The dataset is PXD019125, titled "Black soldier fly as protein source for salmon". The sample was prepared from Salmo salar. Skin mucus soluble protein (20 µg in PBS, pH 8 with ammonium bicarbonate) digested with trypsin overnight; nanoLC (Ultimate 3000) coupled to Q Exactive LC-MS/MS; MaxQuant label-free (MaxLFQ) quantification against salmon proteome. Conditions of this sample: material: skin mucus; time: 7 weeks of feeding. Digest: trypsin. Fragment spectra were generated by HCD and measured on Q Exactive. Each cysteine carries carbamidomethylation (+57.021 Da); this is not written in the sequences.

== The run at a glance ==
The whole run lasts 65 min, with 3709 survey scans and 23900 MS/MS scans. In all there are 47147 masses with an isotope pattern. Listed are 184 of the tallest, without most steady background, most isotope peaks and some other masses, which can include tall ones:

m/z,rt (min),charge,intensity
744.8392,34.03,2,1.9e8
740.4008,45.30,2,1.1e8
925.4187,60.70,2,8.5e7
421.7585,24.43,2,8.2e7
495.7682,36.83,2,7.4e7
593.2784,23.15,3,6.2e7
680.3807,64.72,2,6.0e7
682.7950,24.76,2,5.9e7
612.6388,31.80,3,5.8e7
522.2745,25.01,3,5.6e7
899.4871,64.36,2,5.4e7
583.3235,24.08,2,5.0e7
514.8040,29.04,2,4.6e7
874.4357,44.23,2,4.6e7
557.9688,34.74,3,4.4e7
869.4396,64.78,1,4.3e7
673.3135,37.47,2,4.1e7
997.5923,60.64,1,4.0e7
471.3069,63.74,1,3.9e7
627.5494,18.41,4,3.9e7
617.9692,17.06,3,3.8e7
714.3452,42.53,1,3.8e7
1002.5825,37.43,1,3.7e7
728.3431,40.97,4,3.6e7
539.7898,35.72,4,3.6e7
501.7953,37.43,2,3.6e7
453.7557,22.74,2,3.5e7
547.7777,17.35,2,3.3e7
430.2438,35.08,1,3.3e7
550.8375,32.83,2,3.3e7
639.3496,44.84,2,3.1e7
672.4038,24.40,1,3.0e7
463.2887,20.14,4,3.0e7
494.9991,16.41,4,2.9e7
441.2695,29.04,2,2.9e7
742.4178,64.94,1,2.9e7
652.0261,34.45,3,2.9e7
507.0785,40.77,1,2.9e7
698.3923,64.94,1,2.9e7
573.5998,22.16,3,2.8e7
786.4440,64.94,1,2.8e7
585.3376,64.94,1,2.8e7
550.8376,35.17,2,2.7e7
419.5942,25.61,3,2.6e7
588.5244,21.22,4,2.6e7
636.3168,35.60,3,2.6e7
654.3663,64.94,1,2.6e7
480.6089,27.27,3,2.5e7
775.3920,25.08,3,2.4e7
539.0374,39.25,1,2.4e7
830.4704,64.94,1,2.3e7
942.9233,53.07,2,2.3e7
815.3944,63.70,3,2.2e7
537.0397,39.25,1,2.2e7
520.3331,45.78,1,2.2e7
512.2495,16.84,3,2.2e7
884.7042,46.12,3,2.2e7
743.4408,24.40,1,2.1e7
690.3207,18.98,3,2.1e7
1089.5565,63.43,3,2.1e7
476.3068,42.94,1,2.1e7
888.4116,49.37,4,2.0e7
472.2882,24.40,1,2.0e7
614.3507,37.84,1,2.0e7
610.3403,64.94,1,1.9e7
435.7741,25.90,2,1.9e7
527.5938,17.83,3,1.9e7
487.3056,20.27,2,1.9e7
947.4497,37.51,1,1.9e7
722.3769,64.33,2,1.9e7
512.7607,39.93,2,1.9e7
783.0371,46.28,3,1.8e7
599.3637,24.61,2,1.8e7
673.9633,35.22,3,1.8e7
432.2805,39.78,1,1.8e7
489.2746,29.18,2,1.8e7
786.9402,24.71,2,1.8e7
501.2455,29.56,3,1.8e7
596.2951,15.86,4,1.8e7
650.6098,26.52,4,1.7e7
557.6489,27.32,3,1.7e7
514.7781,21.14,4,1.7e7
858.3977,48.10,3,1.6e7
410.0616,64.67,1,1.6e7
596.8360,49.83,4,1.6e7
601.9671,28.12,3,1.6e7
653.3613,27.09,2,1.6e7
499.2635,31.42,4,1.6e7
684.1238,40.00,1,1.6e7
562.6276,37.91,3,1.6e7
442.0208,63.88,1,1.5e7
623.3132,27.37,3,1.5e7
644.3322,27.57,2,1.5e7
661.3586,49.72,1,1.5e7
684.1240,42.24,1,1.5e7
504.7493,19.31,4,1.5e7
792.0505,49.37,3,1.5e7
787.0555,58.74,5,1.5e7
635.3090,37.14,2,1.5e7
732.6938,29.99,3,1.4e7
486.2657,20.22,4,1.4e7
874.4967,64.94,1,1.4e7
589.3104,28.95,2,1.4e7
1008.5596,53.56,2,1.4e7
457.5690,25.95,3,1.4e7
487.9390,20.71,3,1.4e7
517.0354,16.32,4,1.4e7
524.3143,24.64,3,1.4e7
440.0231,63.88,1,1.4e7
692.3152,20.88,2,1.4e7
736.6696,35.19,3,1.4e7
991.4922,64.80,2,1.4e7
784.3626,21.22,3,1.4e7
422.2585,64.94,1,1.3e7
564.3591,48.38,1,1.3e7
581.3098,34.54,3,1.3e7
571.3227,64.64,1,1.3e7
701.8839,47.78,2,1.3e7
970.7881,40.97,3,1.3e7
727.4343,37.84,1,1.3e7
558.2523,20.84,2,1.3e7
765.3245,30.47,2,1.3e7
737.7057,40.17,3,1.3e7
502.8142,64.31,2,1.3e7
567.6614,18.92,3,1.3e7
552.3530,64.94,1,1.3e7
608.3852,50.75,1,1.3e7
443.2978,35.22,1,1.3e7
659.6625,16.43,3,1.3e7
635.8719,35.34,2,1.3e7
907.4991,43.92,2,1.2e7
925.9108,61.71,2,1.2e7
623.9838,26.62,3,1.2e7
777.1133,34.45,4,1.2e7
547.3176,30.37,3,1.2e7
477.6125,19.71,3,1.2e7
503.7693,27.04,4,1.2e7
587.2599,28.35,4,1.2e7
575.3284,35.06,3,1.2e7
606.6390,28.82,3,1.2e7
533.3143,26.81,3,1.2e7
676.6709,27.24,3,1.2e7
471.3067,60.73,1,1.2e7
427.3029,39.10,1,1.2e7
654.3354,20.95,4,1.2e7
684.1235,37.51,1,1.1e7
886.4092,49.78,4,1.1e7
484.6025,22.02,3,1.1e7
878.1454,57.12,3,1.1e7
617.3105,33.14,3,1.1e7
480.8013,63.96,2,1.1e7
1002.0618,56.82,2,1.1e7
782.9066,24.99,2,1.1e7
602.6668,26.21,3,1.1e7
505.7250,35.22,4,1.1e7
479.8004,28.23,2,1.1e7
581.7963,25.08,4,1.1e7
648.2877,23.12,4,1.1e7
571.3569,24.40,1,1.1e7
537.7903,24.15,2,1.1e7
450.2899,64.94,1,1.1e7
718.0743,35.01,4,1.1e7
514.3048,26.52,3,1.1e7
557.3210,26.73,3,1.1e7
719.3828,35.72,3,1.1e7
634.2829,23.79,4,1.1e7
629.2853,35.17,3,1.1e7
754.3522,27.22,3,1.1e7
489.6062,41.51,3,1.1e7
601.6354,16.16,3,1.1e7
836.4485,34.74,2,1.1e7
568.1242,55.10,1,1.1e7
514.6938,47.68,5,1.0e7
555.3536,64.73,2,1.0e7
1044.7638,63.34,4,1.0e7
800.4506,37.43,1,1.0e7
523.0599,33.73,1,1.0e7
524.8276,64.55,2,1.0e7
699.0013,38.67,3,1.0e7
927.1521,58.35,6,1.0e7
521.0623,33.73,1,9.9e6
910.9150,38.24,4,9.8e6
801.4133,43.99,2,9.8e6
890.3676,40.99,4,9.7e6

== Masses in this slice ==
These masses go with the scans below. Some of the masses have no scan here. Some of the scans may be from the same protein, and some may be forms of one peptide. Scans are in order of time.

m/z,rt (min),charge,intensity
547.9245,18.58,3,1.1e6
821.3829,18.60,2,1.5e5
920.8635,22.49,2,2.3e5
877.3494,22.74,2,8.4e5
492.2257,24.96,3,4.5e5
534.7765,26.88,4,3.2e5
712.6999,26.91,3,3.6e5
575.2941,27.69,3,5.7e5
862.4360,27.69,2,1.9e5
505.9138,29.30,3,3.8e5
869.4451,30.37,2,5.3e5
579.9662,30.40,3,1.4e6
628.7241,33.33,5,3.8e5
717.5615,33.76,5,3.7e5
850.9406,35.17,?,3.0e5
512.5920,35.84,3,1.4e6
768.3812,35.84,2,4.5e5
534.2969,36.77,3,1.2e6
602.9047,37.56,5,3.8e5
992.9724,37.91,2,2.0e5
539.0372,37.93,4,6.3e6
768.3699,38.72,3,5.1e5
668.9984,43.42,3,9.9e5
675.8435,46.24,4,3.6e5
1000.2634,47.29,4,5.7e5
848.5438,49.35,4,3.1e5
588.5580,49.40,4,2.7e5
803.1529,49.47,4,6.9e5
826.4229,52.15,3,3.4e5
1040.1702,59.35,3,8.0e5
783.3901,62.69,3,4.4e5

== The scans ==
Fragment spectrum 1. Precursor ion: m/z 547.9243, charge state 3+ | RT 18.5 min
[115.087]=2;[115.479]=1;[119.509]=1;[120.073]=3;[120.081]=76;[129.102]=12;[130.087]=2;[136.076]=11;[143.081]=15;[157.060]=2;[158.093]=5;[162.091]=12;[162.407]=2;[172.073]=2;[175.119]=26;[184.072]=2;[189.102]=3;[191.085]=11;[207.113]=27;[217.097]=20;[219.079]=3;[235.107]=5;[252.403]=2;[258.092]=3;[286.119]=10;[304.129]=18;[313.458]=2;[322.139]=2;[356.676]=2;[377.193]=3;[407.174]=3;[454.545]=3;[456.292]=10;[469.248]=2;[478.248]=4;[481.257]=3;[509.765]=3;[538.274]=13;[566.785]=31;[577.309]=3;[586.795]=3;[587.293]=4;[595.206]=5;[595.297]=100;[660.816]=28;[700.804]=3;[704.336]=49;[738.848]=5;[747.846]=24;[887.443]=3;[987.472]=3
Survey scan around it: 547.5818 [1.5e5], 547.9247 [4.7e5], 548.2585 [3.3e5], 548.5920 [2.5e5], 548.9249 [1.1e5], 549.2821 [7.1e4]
Fragment annotation:
  120.081 imm F
  158.093 y1-NH3
  172.073 int(GGG)
  175.119 y1
  189.102 y3(2+)
  191.085 int(SM-CO)
  207.113 a2
  217.097 b2-H2O
  219.079 int(SM)
  235.107 b2
  304.129 b3-H2O
  322.139 b3
  377.193 y3
  478.248 y4
  481.257 y10(2+)
  509.765 y11(2+)
  538.274 y12(2+)
  566.785 y13(2+)
  577.309 y5
  595.297 y14(2+)
  660.816 y15(2+)
  704.336 y16(2+)
  738.848 y17-H2O(2+)
  747.846 y17(2+)
  887.443 y9-NH3
First choice: FSSMGGGGGGGGRVTAMR (confidence 99%)

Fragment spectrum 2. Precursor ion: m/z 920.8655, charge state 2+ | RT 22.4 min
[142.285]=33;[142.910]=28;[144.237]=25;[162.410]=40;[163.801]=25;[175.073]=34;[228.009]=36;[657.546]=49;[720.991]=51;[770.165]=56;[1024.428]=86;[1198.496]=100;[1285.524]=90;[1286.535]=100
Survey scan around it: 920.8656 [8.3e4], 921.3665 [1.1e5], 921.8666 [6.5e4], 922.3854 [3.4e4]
Fragment annotation:
  175.073 b2
  1024.428 y12
  1198.496 y14
  1285.524 y15
  1286.535 y15 13C
First choice: SSMSYSSSGGGGGGGTMSMR (confidence 60%)

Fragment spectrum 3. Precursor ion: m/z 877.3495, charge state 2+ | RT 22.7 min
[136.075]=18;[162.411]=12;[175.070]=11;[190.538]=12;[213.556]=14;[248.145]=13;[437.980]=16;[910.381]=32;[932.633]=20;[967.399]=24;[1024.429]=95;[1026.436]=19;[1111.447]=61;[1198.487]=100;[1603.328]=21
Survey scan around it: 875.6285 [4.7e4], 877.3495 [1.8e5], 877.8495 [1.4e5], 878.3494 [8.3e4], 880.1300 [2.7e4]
Fragment annotation:
  136.075 imm Y
  175.070 b2
  910.381 y10
  967.399 y11
  1024.429 y12
  1111.447 y13
  1198.487 y14
First choice: SSMSYSSGGGGGGGTMSMR (confidence 90%)

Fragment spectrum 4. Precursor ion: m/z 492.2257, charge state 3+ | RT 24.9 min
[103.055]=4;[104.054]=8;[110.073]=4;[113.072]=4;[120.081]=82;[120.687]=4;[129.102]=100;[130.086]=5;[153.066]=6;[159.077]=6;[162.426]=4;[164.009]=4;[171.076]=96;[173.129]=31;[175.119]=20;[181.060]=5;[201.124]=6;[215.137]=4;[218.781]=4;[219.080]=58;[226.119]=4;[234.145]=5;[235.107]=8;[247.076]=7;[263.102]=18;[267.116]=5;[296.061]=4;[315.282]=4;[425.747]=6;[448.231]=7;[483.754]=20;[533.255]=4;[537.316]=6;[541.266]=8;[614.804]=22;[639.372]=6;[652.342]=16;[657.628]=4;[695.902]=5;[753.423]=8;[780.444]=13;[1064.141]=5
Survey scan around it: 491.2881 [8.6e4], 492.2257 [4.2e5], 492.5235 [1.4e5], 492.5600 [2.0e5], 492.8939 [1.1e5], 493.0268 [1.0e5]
Fragment annotation:
  104.054 imm M
  120.081 imm F
  129.102 y1-H2O
  130.086 y1-NH3
  219.080 a2
  234.145 y2
  235.107 int(FS)
  247.076 b2
  263.102 int(FD)
  448.231 y7(2+)
  483.754 y8(2+)
  537.316 y4
  541.266 y9(2+)
  614.804 y10(2+)
  652.342 y5
  780.444 y6
First choice: DMFDADKDRFSK (confidence 99%)

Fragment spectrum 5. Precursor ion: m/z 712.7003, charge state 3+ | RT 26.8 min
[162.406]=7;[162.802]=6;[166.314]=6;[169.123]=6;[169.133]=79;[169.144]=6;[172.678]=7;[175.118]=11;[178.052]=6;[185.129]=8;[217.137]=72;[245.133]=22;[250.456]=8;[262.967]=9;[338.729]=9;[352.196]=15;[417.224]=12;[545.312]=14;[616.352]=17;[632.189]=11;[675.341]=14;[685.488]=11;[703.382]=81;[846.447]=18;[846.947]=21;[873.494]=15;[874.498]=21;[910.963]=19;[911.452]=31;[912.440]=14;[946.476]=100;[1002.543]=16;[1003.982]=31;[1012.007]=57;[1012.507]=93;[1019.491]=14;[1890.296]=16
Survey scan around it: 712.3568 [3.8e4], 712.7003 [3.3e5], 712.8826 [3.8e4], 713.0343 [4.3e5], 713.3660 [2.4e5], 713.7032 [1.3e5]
Fragment annotation:
  175.118 y1
  217.137 a2
  245.133 b2
  352.196 y6(2+)
  417.224 y3
  545.312 y4
  616.352 y5
  703.382 y6
  846.447 y14(2+)
  846.947 y14(2+) 13C
  873.494 y8
  910.963 y15(2+)
  946.476 y16(2+)
  1002.543 y9
  1012.007 y17(2+)
  1012.507 y17(2+) 13C
First choice: IMAEIREQYEAVSAKNQR (confidence 99%)

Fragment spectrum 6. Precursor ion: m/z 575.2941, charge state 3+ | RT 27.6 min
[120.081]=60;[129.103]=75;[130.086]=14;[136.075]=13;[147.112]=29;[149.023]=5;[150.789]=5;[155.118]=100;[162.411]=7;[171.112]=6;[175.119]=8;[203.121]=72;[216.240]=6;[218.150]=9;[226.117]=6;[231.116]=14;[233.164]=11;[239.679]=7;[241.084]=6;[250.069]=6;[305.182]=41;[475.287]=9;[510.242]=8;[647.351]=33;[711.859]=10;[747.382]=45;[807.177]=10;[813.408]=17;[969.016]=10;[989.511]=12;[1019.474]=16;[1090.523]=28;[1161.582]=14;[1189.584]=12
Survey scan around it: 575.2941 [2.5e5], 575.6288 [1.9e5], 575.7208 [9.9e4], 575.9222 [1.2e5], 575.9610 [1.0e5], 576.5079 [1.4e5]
Fragment annotation:
  129.103 y1-H2O
  130.086 y1-NH3
  136.075 imm Y
  147.112 y1
  203.121 a2
  218.150 y2
  231.116 b2
  305.182 y3
  475.287 y5
  647.351 y11(2+)
  711.859 y12(2+)
  747.382 y13(2+)
First choice: VMAEIREQYEAVSAK (confidence 99%)

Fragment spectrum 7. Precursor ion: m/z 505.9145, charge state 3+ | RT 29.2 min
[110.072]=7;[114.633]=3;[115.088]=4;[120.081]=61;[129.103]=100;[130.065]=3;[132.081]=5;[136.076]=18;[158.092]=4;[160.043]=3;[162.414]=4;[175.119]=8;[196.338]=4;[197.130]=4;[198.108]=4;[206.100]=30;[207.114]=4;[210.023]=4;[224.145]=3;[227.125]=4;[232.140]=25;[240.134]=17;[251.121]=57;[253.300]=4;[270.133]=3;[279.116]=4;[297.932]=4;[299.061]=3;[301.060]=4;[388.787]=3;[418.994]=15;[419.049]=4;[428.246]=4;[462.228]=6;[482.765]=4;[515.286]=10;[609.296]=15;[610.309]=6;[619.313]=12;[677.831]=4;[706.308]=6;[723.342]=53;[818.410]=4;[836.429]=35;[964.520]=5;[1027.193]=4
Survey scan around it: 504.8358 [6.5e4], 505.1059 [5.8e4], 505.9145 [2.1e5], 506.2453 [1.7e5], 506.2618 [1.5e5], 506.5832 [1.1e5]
Fragment annotation:
  120.081 imm F
  158.092 y1-NH3
  175.119 y1
  232.140 y2
  251.121 a2
  279.116 b2
  462.228 y4
  482.765 y8(2+)
  609.296 y5
  610.309 y11-H2O(2+)
  619.313 y11(2+)
  706.308 y6-NH3
  723.342 y6
  818.410 y7-H2O
  836.429 y7
  964.520 y8
First choice: MFSGEKINFTEGR (confidence 99%)

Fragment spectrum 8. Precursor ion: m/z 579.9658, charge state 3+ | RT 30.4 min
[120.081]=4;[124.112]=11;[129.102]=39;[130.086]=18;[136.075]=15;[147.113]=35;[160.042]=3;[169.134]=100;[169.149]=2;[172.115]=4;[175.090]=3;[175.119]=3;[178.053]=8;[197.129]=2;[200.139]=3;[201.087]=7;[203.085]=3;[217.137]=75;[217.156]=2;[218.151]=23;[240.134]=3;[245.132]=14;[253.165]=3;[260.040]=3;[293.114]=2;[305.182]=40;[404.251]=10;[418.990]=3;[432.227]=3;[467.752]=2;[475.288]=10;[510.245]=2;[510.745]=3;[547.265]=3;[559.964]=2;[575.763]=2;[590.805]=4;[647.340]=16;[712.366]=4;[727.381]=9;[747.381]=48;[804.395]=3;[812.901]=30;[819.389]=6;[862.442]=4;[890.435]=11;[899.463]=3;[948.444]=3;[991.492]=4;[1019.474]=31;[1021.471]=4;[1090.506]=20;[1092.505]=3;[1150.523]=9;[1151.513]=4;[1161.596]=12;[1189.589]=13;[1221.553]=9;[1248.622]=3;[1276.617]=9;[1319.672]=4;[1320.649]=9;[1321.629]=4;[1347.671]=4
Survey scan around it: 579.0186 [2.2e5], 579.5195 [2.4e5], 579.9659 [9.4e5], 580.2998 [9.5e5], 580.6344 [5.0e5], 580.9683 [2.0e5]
Relative to scan 5, this peptide measures about 398.20 Da lighter. The peaks in common include that scan's b2. Shifted by that mass, divided by the ion's charge: that scan's y4 to 147.113 (y1 here), y5 to 218.151 (y2 here), y6 to 305.182 (y3 here), y8 to 475.288 (y5 here), y14(2+) to 647.340 (y11(2+) here).
Fragment annotation:
  129.102 y1-H2O
  130.086 y1-NH3
  136.075 imm Y
  147.113 y1
  175.090 int(MA-CO)
  200.139 y2-H2O
  201.087 int(AE)
  203.085 int(MA)
  217.137 a2
  218.151 y2
  245.132 b2
  293.114 int(YE)
  305.182 y3
  404.251 y4
  475.288 y5
  590.805 y10(2+)
  647.340 y11(2+)
  747.381 y13(2+)
  804.395 y14-NH3(2+)
  812.901 y14(2+)
First choice: IMAEIREQYEAVSAK (confidence 99%)

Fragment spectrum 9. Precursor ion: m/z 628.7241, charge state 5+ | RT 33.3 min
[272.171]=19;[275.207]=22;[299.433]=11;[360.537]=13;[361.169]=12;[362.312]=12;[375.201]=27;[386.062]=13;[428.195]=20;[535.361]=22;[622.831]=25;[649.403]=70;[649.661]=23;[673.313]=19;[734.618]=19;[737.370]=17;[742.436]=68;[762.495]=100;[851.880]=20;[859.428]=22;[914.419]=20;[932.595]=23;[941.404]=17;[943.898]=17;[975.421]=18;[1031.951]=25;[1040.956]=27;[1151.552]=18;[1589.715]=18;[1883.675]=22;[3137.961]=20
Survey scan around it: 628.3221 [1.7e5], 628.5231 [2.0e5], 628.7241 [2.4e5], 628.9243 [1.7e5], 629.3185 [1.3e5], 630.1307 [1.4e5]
Fragment annotation:
  275.207 y2
  375.201 int(INF)
  535.361 y4
  649.403 y5
  762.495 y6
  932.595 y8
First choice: AIEPELRDSSEVHTHDSSTNGLINFLKK at M+2 (confidence 55%)

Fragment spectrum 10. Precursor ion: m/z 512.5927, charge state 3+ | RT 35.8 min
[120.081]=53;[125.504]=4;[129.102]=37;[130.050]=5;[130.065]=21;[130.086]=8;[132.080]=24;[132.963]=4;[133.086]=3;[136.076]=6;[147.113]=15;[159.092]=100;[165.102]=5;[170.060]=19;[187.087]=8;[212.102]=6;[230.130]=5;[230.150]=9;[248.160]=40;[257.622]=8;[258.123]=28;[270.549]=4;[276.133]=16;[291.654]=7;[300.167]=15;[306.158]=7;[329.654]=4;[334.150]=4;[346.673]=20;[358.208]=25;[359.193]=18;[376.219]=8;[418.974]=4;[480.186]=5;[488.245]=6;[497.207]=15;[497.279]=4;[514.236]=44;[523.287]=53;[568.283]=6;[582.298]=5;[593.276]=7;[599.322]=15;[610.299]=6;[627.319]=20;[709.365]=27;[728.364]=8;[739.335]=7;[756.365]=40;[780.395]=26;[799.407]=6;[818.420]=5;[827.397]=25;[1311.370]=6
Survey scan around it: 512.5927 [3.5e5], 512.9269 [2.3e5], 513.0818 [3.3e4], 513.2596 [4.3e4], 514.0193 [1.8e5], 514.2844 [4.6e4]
Fragment annotation:
  120.081 imm F
  129.102 y1-H2O
  130.086 y1-NH3
  147.113 y1
  159.092 imm W
  230.130 int(AW-CO)
  230.150 y2-H2O
  248.160 y2
  257.622 b4(2+)
  258.123 int(AW)
  276.133 int(FQ)
  346.673 y5-NH3(2+)
  358.208 y3-H2O
  359.193 y3-NH3
  376.219 y3
  497.207 b4-NH3
  514.236 b4
  523.287 y4
  599.322 a5
  610.299 b5-NH3
  627.319 b5
  709.365 y5
  728.364 a6
  739.335 b6-NH3
  756.365 b6
  780.395 y6
  799.407 a7
  827.397 b7
First choice: NQRDLEAWFQTK (confidence 99%)

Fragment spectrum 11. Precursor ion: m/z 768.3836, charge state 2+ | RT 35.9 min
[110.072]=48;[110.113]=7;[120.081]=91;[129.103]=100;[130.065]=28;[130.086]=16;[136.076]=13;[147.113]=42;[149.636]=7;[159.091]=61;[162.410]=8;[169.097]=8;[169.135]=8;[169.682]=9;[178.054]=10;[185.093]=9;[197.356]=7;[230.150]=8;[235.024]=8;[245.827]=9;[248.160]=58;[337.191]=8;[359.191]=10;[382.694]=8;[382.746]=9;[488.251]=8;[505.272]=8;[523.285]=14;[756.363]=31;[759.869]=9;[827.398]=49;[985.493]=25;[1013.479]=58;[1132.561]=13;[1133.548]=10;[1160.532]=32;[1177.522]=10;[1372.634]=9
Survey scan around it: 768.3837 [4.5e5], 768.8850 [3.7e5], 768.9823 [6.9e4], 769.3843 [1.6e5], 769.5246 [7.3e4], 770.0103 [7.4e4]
Same neutral mass as scan 10, in a different charge state and at about the same time. Recurring here: that scan's b6, b7, y1, y2 and y4.
Fragment annotation:
  120.081 imm F
  129.103 y1-H2O
  130.086 y1-NH3
  147.113 y1
  159.091 imm W
  230.150 y2-H2O
  248.160 y2
  359.191 y3-NH3
  505.272 y4-H2O
  523.285 y4
  756.363 b6
  759.869 parent-NH3(2+)
  827.398 b7
  1013.479 b8
  1160.532 b9
  1372.634 b11-NH3
First choice: NQRDLEAWFQTK (confidence 99%)

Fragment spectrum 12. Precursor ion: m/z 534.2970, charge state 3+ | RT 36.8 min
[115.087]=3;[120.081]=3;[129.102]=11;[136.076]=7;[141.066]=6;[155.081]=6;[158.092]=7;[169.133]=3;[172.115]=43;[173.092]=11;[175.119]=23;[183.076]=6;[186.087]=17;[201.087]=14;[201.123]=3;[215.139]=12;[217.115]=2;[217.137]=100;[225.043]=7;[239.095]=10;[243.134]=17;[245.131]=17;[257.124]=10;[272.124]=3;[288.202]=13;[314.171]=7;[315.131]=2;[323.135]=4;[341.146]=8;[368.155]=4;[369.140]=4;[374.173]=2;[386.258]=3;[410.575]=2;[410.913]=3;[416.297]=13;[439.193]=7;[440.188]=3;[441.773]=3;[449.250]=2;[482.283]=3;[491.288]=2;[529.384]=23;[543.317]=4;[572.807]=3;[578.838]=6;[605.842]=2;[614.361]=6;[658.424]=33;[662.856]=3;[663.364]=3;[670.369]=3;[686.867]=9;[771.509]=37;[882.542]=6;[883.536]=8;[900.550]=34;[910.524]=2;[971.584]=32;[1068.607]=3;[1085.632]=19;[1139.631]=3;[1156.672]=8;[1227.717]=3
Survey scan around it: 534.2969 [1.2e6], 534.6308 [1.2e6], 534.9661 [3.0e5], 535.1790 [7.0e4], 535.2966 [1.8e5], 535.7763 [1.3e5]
Fragment annotation:
  158.092 y1-NH3
  173.092 int(EA-CO)
  175.119 y1
  183.076 int(EA-H2O)
  186.087 int(AN)
  201.087 int(EA)
  215.139 int(LE-CO)
  217.137 a2
  243.134 int(LE)
  245.131 b2
  257.124 int(AAN)
  272.124 int(EAA)
  288.202 y2
  314.171 int(LEA)
  315.131 int(NAE)
  374.173 b3
  386.258 y6(2+)
  416.297 y3
  441.773 y7-H2O(2+)
  529.384 y4
  543.317 y9(2+)
  578.838 y10(2+)
  605.842 y11-NH3(2+)
  614.361 y11(2+)
  658.424 y5
  670.369 y12-NH3(2+)
  771.509 y6
  882.542 y7-H2O
  900.550 y7
  971.584 y8
  1068.607 y9-NH3
  1085.632 y9
  1139.631 y10-NH3
  1156.672 y10
  1227.717 y11
First choice: MLEAANAELELKIR (confidence 99%)

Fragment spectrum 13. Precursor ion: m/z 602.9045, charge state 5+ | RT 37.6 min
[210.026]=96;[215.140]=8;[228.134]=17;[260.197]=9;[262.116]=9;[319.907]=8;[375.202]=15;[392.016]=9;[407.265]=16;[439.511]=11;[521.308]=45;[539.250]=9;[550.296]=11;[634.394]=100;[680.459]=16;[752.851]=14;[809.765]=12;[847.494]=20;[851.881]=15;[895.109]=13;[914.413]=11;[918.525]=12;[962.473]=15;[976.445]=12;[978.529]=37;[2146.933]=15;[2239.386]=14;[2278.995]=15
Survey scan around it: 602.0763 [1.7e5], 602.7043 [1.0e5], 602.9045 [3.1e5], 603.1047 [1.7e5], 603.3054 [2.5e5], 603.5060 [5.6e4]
Fragment annotation:
  260.197 y2
  375.202 int(INF)
  407.265 y3
  521.308 y4
  634.394 y5
First choice: AIEPELRDSSEVHTHDSSTNGLINFLK at M+1 (confidence 60%)

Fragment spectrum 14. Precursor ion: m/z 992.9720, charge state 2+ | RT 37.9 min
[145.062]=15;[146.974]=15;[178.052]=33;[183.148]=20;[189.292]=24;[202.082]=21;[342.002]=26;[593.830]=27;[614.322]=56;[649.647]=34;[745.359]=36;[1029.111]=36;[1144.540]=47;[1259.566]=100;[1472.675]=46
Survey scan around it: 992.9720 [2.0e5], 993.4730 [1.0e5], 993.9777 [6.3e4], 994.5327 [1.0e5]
Fragment annotation:
  202.082 b2
  614.322 y5
  745.359 y6
  1144.540 y10
  1259.566 y11
  1472.675 y13
First choice: SNTPINVDGQDVMPEVNR (confidence 90%)

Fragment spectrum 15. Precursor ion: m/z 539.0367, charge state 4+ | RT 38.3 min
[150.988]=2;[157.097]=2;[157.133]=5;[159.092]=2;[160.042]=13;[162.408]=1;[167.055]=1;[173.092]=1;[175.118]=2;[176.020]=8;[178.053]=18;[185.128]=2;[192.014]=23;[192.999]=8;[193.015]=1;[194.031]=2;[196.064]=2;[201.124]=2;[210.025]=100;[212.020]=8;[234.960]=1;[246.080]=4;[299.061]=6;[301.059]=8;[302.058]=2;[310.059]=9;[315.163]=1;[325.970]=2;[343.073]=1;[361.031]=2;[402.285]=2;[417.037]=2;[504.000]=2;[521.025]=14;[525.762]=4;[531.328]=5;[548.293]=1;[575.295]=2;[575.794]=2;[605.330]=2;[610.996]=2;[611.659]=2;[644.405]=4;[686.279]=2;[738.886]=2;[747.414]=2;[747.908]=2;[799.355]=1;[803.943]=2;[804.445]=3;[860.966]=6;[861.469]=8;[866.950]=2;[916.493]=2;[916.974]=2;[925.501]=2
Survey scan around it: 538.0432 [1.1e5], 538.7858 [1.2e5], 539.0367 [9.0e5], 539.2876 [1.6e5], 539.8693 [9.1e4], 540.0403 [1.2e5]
Fragment annotation:
  173.092 b2
  175.118 y1
  402.285 y3
  521.025 y17(4+)
  531.328 y4
  644.405 y5
  738.886 y12-NH3(2+)
  747.414 y12(2+)
  803.943 y13(2+)
  804.445 y13(2+) 13C
  860.966 y14(2+)
  861.469 y14(2+) 13C
  916.493 y15-NH3(2+)
First choice: ATMQNLNDRLSTYLEKVR at M+1 (confidence 90%)

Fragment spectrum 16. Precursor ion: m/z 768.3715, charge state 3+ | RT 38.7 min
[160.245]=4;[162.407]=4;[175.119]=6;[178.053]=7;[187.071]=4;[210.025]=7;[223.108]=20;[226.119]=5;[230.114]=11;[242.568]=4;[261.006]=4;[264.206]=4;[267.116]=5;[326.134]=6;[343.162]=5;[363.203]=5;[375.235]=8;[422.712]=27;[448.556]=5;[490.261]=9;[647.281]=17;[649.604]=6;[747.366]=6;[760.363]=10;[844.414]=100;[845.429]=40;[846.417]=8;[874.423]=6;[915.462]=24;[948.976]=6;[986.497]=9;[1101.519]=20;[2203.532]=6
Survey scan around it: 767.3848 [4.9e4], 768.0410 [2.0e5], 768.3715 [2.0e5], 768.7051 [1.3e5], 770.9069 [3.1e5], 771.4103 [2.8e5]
Fragment annotation:
  175.119 y1
  187.071 int(DA)
  226.119 int(PQ)
  230.114 b2
  343.162 int(NVE)
  375.235 y3
  422.712 y7(2+)
  490.261 y4
  647.281 b6
  747.366 y6
  760.363 b7
  844.414 y7
  846.417 a8
  874.423 b8
  915.462 y8
  986.497 y9
  1101.519 y10
First choice: TQMTGQINVEVDAAPQEDLSR at M+1 (confidence 99%)

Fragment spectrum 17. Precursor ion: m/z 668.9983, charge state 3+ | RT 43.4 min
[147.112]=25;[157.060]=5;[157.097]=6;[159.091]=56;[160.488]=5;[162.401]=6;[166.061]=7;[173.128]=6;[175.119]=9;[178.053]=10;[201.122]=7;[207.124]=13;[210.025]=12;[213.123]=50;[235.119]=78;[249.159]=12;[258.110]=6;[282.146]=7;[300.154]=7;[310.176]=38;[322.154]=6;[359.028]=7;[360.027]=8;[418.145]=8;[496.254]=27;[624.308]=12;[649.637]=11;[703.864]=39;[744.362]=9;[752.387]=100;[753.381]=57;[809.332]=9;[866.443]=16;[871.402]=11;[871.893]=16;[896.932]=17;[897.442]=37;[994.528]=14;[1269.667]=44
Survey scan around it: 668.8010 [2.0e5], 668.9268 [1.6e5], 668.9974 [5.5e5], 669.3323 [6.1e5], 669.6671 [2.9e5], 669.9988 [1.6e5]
Fragment annotation:
  147.112 y1
  159.091 imm W
  173.128 int(LS-CO)
  201.122 int(LS)
  207.124 int(PH-CO)
  213.123 b2
  235.119 int(PH)
  258.110 int(EQ)
  282.146 b3-H2O
  300.154 b3
  310.176 y2
  496.254 y3
  624.308 y4
  703.864 y10(2+)
  752.387 y11(2+)
  866.443 y6
  896.932 y14(2+)
  994.528 y7
  1269.667 y9
First choice: [Acetyl]-GLSSDPHFQKLEQWYK (confidence 99%)

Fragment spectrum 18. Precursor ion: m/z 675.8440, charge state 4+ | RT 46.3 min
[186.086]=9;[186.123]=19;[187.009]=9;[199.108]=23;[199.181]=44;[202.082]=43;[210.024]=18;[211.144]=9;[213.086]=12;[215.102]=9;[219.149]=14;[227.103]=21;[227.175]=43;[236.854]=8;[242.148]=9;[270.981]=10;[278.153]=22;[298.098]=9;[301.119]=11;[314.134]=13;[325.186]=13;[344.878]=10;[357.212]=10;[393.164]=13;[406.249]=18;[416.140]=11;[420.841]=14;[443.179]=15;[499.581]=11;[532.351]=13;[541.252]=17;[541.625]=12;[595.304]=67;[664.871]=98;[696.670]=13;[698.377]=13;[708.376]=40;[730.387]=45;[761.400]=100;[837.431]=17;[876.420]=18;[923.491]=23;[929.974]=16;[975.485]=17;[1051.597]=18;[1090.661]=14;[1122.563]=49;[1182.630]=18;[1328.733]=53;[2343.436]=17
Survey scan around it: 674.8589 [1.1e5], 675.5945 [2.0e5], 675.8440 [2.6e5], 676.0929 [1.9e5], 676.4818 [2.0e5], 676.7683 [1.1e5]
Fragment annotation:
  202.082 b2
  278.153 y2
  325.186 int(PIN)
  357.212 int(LDK)
  406.249 y3
  416.140 int(DGQD)
  664.871 y11(2+)
  708.376 b7-H2O
  730.387 y12(2+)
  837.431 y14(2+)
  929.974 y16(2+)
  1328.733 y11
First choice: SNTPINVDGQDVMPEVNRVLDKMK at M+1 (confidence 90%)

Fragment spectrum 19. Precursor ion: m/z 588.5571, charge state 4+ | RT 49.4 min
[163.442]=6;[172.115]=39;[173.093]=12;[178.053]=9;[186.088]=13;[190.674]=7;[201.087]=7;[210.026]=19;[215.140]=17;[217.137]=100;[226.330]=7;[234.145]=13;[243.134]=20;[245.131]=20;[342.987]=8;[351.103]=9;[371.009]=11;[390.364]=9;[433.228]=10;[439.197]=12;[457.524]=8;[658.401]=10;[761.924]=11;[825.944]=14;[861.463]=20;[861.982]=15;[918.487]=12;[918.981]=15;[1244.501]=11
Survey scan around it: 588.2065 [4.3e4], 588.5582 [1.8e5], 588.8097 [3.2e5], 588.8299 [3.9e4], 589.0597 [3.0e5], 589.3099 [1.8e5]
Fragment annotation:
  173.093 y3-H2O(2+)
  186.088 int(AN)
  201.087 int(EA)
  215.140 int(LE-CO)
  217.137 a2
  234.145 y2
  243.134 int(LE)
  245.131 b2
  825.944 y13(2+)
  861.463 y14(2+)
  918.487 y15(2+)
  918.981 y15(2+) 13C
First choice: MLEAANAELELKIRQFMESK (confidence 90%)

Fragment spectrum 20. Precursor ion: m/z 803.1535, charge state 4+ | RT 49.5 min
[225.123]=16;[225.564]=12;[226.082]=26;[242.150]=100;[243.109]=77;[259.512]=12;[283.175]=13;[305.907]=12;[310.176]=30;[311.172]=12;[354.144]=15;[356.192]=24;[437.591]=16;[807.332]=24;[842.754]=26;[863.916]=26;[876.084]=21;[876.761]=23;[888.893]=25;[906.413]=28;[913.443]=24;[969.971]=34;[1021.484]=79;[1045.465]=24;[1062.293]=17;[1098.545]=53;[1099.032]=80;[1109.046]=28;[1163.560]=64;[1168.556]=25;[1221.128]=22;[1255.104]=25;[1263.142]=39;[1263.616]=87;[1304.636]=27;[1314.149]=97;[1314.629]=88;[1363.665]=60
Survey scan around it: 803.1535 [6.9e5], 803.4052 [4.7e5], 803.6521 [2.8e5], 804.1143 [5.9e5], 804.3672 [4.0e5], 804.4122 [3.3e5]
Fragment annotation:
  225.123 b2-NH3
  242.150 b2
  243.109 int(QN)
  310.176 y2
  356.192 b3
  842.754 y21(3+)
  863.916 y14(2+)
  913.443 y15(2+)
  969.971 y16(2+)
  1099.032 y18(2+)
  1163.560 y19(2+)
  1168.556 y9
  1255.104 y21-NH3(2+)
  1263.616 y21(2+)
  1314.149 y22(2+)
  1363.665 y23(2+)
First choice: LQNQVTSLEEQ[Deamidated]LVSLRSDMERQGQEYK (confidence 60%); else LQNQVTSLEEQLVSLRSDMERQGQEYK at M+1 (confidence 25%)
Deamidation and a 13C precursor both add about 1 Da.

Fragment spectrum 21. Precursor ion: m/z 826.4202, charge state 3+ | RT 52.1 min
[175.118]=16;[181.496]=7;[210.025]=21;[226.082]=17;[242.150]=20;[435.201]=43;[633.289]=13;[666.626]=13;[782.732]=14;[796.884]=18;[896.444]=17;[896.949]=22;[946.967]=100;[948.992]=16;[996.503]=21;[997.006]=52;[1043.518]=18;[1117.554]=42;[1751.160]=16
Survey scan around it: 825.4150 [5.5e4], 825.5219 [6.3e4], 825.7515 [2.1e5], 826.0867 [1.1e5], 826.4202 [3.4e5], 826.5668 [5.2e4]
Fragment annotation:
  175.118 y1
  242.150 b2
  435.201 y3
  896.444 y15(2+)
  896.949 y15(2+) 13C
  946.967 y16(2+)
  996.503 y17(2+)
  997.006 y17(2+) 13C
  1117.554 y19(2+)
First choice: LQNQVTSLEEQLVSLRSDMER at M+2 (confidence 90%)

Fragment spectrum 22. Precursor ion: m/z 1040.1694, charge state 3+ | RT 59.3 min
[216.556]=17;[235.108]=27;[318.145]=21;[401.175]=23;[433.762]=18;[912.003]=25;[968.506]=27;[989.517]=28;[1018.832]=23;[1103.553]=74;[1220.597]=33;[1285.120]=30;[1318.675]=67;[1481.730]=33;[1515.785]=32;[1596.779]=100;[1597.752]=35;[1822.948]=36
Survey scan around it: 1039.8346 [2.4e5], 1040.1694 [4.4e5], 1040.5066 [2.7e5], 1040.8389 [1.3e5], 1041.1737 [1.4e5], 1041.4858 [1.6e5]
Fragment annotation:
  235.108 b2
  318.145 b3-H2O
  968.506 y16(2+)
  989.517 y8
  1103.553 y9
  1318.675 y11
  1481.730 y12
  1596.779 y13
  1822.948 y15
First choice: FSTTLETDDGDILLDYSKNLVNEEVMR at M+1 (confidence 90%)

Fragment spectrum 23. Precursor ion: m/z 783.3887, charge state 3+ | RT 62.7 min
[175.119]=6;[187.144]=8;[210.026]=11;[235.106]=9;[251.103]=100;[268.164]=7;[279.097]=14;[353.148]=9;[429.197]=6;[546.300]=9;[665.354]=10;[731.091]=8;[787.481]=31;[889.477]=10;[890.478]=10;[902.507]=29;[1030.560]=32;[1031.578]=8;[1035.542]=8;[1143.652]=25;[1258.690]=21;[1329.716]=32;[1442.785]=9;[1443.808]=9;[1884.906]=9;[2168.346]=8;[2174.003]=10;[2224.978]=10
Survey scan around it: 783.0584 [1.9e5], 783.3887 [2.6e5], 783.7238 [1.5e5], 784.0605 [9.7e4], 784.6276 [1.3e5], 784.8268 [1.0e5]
Fragment annotation:
  175.119 y1
  235.106 int(YA)
  251.103 a2
  279.097 b2
  546.300 y5
  665.354 y12(2+)
  787.481 y7
  889.477 y16(2+)
  902.507 y8
  1030.560 y9
  1143.652 y10
  1258.690 y11
  1329.716 y12
  1442.785 y13
First choice: DYSGFYATIADLQDKIQAATR at M+1 (confidence 99%)

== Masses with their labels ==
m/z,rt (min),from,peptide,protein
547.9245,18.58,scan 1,FSSMGGGGGGGGRVTAMR,"Keratin, type I cytoskeletal 13 (A0A1S3L7Q7) (or a close relative)"
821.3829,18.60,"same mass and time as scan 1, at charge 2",FSSMGGGGGGGGRVTAMR,"Keratin, type I cytoskeletal 13 (A0A1S3L7Q7) (or a close relative)"
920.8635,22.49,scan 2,SSMSYSSSGGGGGGGTMSMR (uncertain),"a variant or close relative of Keratin, type I cytoskeletal 13 (A0A1S3L7Q7), if the peptide is right"
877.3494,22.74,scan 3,SSMSYSSGGGGGGGTMSMR,"Keratin, type I cytoskeletal 13 (A0A1S3L7Q7) (or a close relative)"
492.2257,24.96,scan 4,DMFDADKDRFSK,G6PI
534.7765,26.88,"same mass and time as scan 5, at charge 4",IMAEIREQYEAVSAKNQR,"Keratin, type I cytoskeletal 13 (A0A1S3L7Q7) (or a close relative)"
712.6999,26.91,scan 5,IMAEIREQYEAVSAKNQR,"Keratin, type I cytoskeletal 13 (A0A1S3L7Q7) (or a close relative)"
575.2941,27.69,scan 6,VMAEIREQYEAVSAK,"a variant or close relative of Keratin, type I cytoskeletal 13 (A0A1S3L7Q7)"
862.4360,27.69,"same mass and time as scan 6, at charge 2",VMAEIREQYEAVSAK,"a variant or close relative of Keratin, type I cytoskeletal 13 (A0A1S3L7Q7)"
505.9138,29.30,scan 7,MFSGEKINFTEGR,G6PI
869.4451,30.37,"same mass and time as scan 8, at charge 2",IMAEIREQYEAVSAK,"Keratin, type I cytoskeletal 13 (A0A1S3L7Q7) (or a close relative)"
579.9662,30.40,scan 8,IMAEIREQYEAVSAK,"Keratin, type I cytoskeletal 13 (A0A1S3L7Q7) (or a close relative)"
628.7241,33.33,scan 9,AIEPELRDSSEVHTHDSSTNGLINFLKK at M+2 (uncertain),"G6PI, if the peptide is right"
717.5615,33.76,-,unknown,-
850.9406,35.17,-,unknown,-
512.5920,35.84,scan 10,NQRDLEAWFQTK,"Keratin, type I cytoskeletal 13 (A0A1S3L7Q7) (or a close relative)"
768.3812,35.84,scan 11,NQRDLEAWFQTK,"Keratin, type I cytoskeletal 13 (A0A1S3L7Q7) (or a close relative)"
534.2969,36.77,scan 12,MLEAANAELELKIR,"Keratin, type I cytoskeletal 13 (A0A1S3L7Q7) (or a close relative)"
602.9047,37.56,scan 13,AIEPELRDSSEVHTHDSSTNGLINFLK at M+1 (uncertain),"G6PI, if the peptide is right"
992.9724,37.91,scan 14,SNTPINVDGQDVMPEVNR,G6PI
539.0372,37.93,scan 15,ATMQNLNDRLSTYLEKVR at M+1,"Keratin, type I cytoskeletal 13 (A0A1S3L7Q7) (or a close relative)"
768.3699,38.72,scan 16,TQMTGQINVEVDAAPQEDLSR at M+1,"Keratin, type I cytoskeletal 13 (A0A1S3L7Q7) (or a close relative)"
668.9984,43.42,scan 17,[Acetyl]-GLSSDPHFQKLEQWYK,G6PI
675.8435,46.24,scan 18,SNTPINVDGQDVMPEVNRVLDKMK at M+1,G6PI
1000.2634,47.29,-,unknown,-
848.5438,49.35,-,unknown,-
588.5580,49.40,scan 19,MLEAANAELELKIRQFMESK,"Keratin, type I cytoskeletal 13 (A0A1S3L7Q7) (or a close relative)"
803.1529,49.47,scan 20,LQNQVTSLEEQ[Deamidated]LVSLRSDMERQGQEYK (uncertain),"Keratin, type I cytoskeletal 13 (A0A1S3L7Q7) (or a close relative)"
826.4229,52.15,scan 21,LQNQVTSLEEQLVSLRSDMER at M+2,"Keratin, type I cytoskeletal 13 (A0A1S3L7Q7) (or a close relative)"
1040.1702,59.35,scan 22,FSTTLETDDGDILLDYSKNLVNEEVMR at M+1,G6PI
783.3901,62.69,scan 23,DYSGFYATIADLQDKIQAATR at M+1,"Keratin, type I cytoskeletal 13 (A0A1S3L7Q7) (or a close relative)"

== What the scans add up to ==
- Scans 1, 3, 5, 6, 8, 10, 11, 12, 15, 16, 19, 20, 21 and 23: 13 peptides of Keratin, type I cytoskeletal 13 (LOC106564961, A0A1S3L7Q7) or of its close relatives. Scan 2 may belong here too.
- Scans 4, 7, 14, 17, 18 and 22: 6 peptides of Glucose-6-phosphate isomerase (G6PI, C0H9M4). These scans cover residues 2-17, 27-65, 83-95 and 106-129 of its 553 residues. Scans 9 and 13 may belong here too.